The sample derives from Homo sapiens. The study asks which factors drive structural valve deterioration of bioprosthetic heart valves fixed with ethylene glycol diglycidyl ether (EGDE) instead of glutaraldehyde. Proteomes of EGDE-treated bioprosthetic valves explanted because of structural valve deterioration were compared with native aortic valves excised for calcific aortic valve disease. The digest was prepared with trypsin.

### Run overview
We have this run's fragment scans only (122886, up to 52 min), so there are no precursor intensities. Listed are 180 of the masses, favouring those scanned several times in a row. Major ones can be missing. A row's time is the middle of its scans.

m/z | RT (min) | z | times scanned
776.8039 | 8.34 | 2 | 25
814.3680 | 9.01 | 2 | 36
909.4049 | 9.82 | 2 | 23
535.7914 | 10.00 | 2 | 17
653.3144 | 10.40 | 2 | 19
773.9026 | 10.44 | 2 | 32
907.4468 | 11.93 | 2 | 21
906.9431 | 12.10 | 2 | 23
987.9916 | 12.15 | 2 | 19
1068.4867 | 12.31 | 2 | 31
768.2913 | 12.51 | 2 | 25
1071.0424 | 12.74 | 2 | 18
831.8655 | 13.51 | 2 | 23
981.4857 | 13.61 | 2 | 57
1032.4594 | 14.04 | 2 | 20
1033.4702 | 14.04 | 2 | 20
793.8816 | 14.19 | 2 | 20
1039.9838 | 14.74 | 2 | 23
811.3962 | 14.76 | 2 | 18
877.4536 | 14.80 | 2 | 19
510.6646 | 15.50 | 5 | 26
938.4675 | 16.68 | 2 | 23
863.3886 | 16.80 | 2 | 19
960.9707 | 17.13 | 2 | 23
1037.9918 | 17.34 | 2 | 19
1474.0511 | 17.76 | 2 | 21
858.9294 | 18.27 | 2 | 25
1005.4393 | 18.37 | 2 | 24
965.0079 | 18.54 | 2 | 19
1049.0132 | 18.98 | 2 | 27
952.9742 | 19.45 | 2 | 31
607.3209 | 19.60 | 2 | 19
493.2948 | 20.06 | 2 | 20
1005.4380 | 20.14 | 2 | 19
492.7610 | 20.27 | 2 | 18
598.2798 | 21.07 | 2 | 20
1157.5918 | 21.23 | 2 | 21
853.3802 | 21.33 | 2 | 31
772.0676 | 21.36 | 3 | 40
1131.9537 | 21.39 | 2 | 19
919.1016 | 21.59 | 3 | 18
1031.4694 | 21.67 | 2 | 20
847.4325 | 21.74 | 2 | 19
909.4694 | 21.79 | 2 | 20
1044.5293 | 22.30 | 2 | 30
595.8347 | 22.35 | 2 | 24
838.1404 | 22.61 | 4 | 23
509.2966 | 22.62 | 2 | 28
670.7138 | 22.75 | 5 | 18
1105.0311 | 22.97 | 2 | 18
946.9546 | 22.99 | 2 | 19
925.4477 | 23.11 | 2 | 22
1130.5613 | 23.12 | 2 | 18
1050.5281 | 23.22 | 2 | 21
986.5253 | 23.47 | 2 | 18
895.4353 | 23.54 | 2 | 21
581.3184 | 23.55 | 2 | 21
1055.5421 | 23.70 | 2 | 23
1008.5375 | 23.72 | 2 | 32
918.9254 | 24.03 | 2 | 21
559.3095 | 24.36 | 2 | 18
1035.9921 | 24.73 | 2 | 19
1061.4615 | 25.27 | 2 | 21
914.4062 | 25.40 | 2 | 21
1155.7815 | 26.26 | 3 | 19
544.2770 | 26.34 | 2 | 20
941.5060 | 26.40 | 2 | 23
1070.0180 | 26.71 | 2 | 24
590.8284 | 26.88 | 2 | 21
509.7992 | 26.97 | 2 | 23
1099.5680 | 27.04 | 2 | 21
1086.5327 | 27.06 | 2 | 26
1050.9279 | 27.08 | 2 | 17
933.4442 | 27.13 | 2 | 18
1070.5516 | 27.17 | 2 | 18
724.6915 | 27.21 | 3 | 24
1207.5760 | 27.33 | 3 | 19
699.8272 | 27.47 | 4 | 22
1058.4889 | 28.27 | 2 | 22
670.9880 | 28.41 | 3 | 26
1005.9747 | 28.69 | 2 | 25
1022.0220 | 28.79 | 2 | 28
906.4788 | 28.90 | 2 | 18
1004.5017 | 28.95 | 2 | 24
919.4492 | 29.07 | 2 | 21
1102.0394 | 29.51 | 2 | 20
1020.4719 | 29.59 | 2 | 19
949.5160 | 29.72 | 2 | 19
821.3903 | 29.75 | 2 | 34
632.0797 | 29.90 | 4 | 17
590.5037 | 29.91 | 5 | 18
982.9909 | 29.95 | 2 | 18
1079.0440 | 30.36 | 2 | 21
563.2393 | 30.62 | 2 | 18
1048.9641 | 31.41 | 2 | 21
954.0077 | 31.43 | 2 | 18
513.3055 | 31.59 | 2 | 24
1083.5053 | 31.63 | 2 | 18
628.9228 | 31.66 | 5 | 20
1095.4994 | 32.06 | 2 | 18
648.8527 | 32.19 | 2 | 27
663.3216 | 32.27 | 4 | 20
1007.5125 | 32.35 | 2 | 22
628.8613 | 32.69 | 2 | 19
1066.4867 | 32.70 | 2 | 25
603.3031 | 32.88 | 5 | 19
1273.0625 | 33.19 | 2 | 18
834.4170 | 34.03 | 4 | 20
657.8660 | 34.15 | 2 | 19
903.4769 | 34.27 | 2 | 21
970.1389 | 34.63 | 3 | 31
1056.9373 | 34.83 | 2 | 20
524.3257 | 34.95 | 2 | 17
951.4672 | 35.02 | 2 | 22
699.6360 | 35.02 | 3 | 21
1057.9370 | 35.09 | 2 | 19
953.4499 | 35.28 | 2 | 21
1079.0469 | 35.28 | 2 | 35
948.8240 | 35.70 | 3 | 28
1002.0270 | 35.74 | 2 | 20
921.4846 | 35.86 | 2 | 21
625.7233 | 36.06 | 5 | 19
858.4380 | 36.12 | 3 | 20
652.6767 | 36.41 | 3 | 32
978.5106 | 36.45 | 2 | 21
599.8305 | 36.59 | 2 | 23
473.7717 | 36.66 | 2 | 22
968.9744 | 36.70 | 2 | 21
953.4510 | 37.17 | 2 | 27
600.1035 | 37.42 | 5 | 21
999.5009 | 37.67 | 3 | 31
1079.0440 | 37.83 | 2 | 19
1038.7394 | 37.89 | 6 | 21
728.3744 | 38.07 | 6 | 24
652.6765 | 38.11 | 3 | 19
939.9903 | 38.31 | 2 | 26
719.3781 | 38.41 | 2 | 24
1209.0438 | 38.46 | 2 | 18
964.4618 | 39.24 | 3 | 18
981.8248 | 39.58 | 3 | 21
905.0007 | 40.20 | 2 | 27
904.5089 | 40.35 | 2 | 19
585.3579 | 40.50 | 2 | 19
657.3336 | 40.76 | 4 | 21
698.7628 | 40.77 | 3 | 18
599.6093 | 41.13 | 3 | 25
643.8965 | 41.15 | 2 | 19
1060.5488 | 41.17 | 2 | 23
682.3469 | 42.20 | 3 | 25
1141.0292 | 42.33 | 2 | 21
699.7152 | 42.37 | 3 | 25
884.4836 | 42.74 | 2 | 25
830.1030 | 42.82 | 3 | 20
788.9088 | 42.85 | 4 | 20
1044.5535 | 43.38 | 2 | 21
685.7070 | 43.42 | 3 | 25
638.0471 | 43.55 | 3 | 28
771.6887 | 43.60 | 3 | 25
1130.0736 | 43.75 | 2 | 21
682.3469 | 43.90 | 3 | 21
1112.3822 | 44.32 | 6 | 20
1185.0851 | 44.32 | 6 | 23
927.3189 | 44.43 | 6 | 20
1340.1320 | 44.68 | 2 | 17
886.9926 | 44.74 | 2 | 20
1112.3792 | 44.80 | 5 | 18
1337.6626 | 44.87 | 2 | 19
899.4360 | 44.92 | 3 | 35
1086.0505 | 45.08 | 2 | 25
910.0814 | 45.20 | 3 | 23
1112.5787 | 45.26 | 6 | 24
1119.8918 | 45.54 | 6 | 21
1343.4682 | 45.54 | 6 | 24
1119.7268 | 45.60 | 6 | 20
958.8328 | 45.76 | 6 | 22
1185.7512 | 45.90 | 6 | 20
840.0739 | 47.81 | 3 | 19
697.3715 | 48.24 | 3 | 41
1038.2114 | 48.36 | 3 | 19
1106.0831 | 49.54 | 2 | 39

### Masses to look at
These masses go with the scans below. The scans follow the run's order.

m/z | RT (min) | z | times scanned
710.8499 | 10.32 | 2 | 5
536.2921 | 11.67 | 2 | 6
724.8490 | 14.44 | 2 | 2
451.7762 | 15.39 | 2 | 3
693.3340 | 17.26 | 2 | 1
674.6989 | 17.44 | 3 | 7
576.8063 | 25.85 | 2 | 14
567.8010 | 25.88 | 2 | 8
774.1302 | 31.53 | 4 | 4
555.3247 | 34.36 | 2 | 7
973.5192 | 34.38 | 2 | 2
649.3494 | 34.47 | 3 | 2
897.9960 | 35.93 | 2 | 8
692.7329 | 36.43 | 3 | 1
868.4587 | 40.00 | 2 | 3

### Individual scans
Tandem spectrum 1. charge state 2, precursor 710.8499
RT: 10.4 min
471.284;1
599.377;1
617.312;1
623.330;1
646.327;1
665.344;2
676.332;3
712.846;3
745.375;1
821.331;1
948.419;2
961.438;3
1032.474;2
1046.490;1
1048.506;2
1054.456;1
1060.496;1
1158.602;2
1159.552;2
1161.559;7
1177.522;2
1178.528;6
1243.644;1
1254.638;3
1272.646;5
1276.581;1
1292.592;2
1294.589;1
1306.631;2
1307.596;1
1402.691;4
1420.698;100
Top candidate: KMTVTDQVNC[Carbamidomethyl]PK
How sure: 90%
Matched peaks: 617.312: y5 | 676.332: b6 | 745.375: y6 | 961.438: y8 | 1060.496: y9 | 1161.559: y10 | 1177.522: b10 | 1292.592: y11 | 1420.698: prec

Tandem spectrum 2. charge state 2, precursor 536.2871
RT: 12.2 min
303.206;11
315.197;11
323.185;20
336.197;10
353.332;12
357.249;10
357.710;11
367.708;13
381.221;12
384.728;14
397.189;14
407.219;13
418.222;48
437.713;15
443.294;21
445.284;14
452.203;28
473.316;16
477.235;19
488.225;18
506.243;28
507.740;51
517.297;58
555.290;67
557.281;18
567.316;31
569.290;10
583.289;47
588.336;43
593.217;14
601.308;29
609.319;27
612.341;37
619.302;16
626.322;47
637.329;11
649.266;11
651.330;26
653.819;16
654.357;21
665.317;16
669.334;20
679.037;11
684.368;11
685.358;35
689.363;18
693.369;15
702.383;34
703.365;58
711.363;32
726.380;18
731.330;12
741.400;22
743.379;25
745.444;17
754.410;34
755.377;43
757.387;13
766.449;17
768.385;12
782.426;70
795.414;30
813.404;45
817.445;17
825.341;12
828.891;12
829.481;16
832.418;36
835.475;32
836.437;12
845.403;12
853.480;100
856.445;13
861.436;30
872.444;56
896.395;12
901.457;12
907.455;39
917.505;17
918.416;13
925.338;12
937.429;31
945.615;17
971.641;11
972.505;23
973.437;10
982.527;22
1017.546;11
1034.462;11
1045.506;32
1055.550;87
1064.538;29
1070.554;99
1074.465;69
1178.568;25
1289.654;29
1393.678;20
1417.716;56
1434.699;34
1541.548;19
Top candidate: unidentified

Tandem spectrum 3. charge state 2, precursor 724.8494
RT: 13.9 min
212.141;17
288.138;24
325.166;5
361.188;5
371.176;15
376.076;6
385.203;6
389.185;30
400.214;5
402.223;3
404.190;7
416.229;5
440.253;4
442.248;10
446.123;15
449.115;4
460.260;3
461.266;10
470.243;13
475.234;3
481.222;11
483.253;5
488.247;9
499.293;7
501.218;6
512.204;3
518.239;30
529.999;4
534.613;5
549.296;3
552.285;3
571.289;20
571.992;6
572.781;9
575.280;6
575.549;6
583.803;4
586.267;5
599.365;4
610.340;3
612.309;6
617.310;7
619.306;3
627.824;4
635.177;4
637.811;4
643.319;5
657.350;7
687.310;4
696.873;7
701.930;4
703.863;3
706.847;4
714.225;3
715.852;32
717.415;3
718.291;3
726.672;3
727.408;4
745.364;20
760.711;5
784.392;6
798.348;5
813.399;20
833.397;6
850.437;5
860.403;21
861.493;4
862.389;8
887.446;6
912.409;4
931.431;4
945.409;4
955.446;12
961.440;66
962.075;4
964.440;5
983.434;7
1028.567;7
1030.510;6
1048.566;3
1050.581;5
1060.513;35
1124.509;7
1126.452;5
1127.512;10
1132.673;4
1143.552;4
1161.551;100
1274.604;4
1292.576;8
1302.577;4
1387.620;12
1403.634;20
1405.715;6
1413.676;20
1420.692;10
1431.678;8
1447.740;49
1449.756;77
Relative to scan 1, this peptide measures about 28.00 Da heavier. Recurring here: scan 1's y5, y6, y8, y9, y10 and y11.
Top candidate: K[Formyl]MTVTDQVNC[Carbamidomethyl]PK
How sure: 90%
Matched peaks: 288.138: b2 | 361.188: a3 | 371.176: b3-H2O | 389.185: b3 | 404.190: y3 | 460.260: a4 | 470.243: b4-H2O | 481.222: y8 2+ | 488.247: b4 | 501.218: y4-NH3 | 518.239: y4 | 571.289: b5-H2O | 617.310: y5 | 687.310: b6-NH3 | 715.852: prec-H2O 2+ | 745.364: y6 | 860.403: y7 | 961.440: y8 | 1060.513: y9 | 1143.552: y10-H2O | 1161.551: y10 | 1274.604: y11-H2O | 1292.576: y11 | 1302.577: b11

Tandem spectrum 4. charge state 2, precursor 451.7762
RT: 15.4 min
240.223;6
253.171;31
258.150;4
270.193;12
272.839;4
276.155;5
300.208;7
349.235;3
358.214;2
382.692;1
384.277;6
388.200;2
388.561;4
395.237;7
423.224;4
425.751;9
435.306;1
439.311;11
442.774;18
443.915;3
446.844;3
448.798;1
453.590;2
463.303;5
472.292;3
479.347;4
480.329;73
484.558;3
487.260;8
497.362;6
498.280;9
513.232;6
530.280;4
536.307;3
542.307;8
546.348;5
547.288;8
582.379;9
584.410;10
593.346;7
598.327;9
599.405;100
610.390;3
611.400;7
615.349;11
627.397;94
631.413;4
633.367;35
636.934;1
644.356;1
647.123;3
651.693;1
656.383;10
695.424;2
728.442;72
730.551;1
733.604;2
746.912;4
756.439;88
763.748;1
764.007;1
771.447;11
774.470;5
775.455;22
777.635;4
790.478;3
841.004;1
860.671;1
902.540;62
Top candidate: LRPLFEK
How sure: 99%
Matched peaks: 270.193: b2 | 276.155: y2 | 349.235: b3-H2O | 358.214: PLF internal | 395.237: y6 2+ | 423.224: y3 | 442.774: prec-H2O 2+ | 463.303: b4-NH3 | 480.329: b4 | 536.307: y4 | 599.405: a5 | 615.349: y5-H2O | 627.397: b5 | 728.442: a6 | 756.439: b6 | 771.447: y6-H2O | 902.540: prec

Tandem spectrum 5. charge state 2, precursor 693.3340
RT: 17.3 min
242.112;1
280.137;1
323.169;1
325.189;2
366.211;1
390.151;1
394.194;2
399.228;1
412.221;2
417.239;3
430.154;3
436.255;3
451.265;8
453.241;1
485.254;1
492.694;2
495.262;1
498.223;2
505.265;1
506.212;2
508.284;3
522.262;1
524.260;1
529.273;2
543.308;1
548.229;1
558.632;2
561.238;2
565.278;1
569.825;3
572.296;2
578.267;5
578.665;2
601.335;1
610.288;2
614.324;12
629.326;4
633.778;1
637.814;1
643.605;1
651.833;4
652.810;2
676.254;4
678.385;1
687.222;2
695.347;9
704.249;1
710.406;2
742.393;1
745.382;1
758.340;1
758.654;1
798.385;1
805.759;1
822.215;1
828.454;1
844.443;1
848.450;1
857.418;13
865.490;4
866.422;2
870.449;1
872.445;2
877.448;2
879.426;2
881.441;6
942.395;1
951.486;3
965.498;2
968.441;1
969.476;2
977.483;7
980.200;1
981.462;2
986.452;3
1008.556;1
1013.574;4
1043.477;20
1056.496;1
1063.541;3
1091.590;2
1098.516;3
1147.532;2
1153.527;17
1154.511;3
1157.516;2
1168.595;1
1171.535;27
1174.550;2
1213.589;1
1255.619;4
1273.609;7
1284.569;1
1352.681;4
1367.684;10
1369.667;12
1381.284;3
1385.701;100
Top candidate: LTQGEDQYYLR
How sure: 90%
Matched peaks: 325.189: b3-H2O | 430.154: QGED internal | 451.265: y3 | 614.324: y4 | 742.393: y5 | 857.418: y6 | 968.441: y7-H2O | 986.452: y7 | 1043.477: y8 | 1153.527: y9-H2O | 1154.511: y9-NH3 | 1171.535: y9

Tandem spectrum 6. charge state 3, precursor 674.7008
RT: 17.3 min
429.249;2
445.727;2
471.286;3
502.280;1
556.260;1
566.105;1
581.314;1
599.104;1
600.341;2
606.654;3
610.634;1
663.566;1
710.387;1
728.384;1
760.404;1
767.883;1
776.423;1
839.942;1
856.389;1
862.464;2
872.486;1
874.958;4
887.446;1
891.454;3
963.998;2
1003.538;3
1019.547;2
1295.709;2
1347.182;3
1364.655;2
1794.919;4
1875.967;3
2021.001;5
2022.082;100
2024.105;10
Top candidate: RGGSIQQYIYKQEPVQK
How sure: 90%
Matched peaks: 445.727: b8 2+ | 471.286: y4 | 581.314: b6-H2O | 600.341: y5 | 710.387: y6-H2O | 728.384: y6 | 767.883: b13-NH3 2+ | 776.423: y12 2+ | 1003.538: b9 | 1019.547: y8 | 1295.709: y10 | 1875.967: b16 | 2022.082: prec

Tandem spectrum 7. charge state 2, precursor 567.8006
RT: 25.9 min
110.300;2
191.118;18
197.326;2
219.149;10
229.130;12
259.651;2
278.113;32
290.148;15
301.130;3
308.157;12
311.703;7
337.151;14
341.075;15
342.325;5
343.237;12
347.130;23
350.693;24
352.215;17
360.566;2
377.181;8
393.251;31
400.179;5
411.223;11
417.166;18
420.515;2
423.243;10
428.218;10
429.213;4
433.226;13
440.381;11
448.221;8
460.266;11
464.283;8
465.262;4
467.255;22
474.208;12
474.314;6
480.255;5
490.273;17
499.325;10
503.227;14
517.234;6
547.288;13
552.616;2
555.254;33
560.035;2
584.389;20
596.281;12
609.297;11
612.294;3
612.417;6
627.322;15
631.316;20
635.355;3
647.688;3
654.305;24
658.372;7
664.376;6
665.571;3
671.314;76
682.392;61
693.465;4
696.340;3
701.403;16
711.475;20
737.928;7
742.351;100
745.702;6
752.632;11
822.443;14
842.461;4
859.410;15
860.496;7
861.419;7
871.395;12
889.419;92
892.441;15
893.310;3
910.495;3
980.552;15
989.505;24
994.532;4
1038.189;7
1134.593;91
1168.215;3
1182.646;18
Top candidate: no peptide assigned

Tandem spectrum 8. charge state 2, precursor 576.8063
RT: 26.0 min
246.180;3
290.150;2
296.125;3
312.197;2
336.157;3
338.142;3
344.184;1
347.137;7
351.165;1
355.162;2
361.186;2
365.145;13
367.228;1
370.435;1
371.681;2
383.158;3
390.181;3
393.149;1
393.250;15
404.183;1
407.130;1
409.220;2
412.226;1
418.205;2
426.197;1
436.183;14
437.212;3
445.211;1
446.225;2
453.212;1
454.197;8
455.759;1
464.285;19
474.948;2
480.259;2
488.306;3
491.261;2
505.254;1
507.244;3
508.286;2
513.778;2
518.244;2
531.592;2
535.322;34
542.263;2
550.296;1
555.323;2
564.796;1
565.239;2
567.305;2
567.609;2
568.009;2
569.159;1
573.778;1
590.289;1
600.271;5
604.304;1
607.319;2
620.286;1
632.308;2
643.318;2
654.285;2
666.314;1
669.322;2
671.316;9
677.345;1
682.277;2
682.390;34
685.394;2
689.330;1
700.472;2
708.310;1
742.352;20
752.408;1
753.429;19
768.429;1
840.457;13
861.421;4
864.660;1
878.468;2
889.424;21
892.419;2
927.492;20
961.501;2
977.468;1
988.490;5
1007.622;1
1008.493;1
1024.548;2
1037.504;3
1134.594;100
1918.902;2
Top candidate: QPSSAFAAFVK
How sure: 99%
Matched peaks: 246.180: y2 | 290.150: AFA internal | 296.125: b3-NH3 | 361.186: AFAA internal | 383.158: b4-NH3 | 393.250: y3 | 412.226: y8-NH3 2+ | 453.212: b5-H2O | 454.197: b5-NH3 | 464.285: y4 | 535.322: y5 | 600.271: b6-H2O | 671.316: b7-H2O | 682.390: y6 | 689.330: b7 | 742.352: b8-H2O | 753.429: y7 | 840.457: y8 | 889.424: b9-H2O | 927.492: y9 | 988.490: b10-H2O | 1024.548: y10

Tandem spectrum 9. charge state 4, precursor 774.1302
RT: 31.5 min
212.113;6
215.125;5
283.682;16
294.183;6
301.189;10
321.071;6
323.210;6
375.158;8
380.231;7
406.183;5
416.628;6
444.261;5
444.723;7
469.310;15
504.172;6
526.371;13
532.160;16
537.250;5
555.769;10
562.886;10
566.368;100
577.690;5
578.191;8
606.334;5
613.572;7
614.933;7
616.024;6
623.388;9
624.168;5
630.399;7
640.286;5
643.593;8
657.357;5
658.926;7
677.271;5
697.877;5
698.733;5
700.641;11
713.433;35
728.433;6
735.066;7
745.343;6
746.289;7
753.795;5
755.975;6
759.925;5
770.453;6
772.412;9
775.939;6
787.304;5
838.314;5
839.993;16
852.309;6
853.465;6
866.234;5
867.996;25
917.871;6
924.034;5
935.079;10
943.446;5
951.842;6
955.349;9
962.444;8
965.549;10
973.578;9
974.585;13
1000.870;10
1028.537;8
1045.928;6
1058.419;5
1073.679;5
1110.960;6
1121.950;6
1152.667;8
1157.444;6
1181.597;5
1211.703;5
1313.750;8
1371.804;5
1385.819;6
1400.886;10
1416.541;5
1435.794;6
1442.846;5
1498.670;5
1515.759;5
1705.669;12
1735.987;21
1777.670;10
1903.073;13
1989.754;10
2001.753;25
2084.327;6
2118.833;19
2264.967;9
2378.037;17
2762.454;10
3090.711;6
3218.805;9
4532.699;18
Top candidate: not identified

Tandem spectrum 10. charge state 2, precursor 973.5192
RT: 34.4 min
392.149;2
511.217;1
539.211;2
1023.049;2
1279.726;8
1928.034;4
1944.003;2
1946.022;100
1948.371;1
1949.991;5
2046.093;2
Top candidate: FDEFKPLVEEPQNLIK
How sure: 60%
Alternative assignments: another sequence or form, 40%
Matched peaks: 392.149: b3 | 511.217: a4 | 539.211: b4 | 1279.726: y11 | 1946.022: prec

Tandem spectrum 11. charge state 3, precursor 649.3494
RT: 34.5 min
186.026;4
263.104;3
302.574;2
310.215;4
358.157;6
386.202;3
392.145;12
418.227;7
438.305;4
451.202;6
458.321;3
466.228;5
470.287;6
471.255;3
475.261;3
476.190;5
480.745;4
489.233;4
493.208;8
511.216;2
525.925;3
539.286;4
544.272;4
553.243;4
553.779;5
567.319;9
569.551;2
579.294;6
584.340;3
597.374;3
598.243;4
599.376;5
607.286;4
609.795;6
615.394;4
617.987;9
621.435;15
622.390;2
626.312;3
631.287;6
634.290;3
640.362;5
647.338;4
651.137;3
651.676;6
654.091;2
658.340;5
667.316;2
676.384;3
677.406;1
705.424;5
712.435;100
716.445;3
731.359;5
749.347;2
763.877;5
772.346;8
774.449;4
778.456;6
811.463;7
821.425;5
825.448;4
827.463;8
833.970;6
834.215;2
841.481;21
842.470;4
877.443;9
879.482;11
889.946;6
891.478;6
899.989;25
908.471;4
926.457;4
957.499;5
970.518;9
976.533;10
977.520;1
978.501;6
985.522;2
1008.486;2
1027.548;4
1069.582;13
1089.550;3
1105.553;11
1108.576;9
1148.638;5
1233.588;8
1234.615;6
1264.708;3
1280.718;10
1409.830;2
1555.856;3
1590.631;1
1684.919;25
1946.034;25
Top candidate: FDEFKPLVEEPQNLIK
How sure: 99%
Matched peaks: 263.104: b2 | 310.215: PLV internal | 392.145: b3 | 438.305: KPLV internal | 544.272: b9-H2O 2+ | 615.394: y5 | 640.362: y11 2+ | 667.316: b5 | 712.435: y6 | 833.970: y14-NH3 2+ | 841.481: y7 | 842.470: y14 2+ | 877.443: b7 | 891.478: y15-NH3 2+ | 899.989: y15 2+ | 970.518: y8 | 976.533: b8 | 1069.582: y9 | 1105.553: b9 | 1234.615: b10 | 1946.034: prec

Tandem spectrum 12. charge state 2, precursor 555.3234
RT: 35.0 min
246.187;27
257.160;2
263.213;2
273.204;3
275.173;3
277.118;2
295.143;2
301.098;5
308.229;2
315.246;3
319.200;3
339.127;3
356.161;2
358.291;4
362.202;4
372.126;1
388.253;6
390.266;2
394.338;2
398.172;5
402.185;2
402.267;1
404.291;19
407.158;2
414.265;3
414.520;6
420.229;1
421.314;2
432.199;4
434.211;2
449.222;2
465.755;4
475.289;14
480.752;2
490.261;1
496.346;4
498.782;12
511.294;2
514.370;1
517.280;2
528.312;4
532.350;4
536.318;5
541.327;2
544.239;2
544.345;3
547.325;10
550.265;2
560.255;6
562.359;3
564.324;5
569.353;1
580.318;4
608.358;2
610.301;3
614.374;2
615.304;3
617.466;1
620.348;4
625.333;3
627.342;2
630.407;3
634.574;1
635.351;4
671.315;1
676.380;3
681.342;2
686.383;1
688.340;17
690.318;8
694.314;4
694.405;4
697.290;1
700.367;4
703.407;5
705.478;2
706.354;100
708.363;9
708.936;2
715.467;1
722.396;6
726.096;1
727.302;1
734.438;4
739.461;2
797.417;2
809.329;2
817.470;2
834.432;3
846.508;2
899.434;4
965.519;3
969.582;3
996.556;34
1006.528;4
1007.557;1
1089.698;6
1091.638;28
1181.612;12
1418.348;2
Top candidate: unidentified

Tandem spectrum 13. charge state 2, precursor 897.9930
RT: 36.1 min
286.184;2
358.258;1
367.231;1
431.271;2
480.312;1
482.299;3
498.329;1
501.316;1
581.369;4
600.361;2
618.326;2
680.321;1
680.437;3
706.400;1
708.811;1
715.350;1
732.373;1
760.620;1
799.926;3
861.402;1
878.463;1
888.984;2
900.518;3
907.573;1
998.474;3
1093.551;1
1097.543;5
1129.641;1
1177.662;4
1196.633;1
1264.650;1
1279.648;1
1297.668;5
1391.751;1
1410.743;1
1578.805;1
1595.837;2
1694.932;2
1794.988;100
Top candidate: VVSVLTVVHQDWLN[Deamidated]GK
How sure: 90%
Matched peaks: 367.231: b4-H2O | 498.329: b5 | 581.369: b6-H2O | 618.326: y5 | 680.437: b7-H2O | 715.350: y6-H2O | 888.984: prec-H2O 2+ | 998.474: y8 | 1097.543: y9 | 1177.662: b11 | 1279.648: y11-H2O | 1297.668: y11 | 1410.743: y12 | 1794.988: prec

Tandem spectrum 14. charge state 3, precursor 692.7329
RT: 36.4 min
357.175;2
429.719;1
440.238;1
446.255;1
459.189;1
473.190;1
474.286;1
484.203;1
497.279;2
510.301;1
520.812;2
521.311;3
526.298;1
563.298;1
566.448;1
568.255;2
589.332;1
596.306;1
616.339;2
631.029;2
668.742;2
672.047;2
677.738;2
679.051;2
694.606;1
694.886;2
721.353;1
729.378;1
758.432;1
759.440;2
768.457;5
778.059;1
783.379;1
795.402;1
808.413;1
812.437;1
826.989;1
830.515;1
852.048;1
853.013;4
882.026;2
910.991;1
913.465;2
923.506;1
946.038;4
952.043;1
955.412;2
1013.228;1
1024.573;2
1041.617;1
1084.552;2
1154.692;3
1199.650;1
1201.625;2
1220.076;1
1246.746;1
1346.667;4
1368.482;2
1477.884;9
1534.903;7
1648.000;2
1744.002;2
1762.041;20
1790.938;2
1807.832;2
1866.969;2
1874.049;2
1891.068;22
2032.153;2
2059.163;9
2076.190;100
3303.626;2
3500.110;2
Top candidate: K[Carbamidomethyl]EGGLGPLNIPLLADVTRR
How sure: 20%
Alternative assignments: [Carbamidomethyl]-KEGGLGPLNIPLLADVTRR, 15%; another sequence or form, 65%
Matched peaks for the first candidate: 357.175: EGGL internal | 520.812: y9 2+ | 631.029: y18 3+ | 759.440: y14-NH3 2+ | 853.013: y16 2+ | 923.506: b9 | 946.038: y18 2+ | 1477.884: y13 | 1534.903: y14 | 1648.000: y15 | 1744.002: y17-H2O | 1762.041: y17 | 1874.049: y18-NH3 | 1891.068: y18 | 2076.190: prec

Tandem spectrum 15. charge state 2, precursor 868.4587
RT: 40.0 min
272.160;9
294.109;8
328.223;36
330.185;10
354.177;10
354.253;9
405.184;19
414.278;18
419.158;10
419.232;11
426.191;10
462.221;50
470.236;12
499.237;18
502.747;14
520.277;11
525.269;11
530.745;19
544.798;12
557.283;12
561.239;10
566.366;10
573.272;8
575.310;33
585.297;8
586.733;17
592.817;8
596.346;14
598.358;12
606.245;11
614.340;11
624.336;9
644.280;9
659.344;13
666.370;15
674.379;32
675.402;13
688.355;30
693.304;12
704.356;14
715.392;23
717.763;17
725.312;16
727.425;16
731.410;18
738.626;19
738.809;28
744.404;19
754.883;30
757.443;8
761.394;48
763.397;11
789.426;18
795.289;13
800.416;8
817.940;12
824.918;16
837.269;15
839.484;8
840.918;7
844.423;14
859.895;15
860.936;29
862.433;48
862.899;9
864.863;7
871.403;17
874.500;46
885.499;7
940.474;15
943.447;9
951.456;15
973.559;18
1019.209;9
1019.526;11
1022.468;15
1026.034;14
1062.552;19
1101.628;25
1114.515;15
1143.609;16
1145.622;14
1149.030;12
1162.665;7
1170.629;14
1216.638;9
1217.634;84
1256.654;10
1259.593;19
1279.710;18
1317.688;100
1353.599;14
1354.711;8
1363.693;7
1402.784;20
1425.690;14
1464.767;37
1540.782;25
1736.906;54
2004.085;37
Top candidate: TGIFTDQVLSVLKGEE
How sure: 99%
Matched peaks: 272.160: b3 | 419.232: b4 | 462.221: y4 | 520.277: b5 | 557.283: y5-H2O | 575.310: y5 | 659.344: y12 2+ | 674.379: y6 | 761.394: y7 | 789.426: y14 2+ | 817.940: y15 2+ | 844.423: b8-H2O | 862.433: b8 | 874.500: y8 | 973.559: y9 | 1062.552: b10 | 1101.628: y10 | 1143.609: b11-H2O | 1216.638: y11 | 1317.688: y12 | 1402.784: b13 | 1464.767: y13

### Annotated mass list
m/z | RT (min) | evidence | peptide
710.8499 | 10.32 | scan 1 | KMTVTDQVNC[Carbamidomethyl]PK
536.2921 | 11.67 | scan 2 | unlabelled
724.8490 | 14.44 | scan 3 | K[Formyl]MTVTDQVNC[Carbamidomethyl]PK
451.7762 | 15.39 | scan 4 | LRPLFEK
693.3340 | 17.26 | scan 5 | LTQGEDQYYLR
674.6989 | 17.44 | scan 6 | RGGSIQQYIYKQEPVQK
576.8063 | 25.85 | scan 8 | QPSSAFAAFVK
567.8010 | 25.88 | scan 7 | unlabelled
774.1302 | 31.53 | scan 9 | unlabelled
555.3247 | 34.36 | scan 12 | unlabelled
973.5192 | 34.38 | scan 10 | FDEFKPLVEEPQNLIK (uncertain)
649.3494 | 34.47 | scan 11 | FDEFKPLVEEPQNLIK
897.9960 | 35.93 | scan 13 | VVSVLTVVHQDWLN[Deamidated]GK
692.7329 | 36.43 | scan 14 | K[Carbamidomethyl]EGGLGPLNIPLLADVTRR (only a guess)
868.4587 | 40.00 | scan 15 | TGIFTDQVLSVLKGEE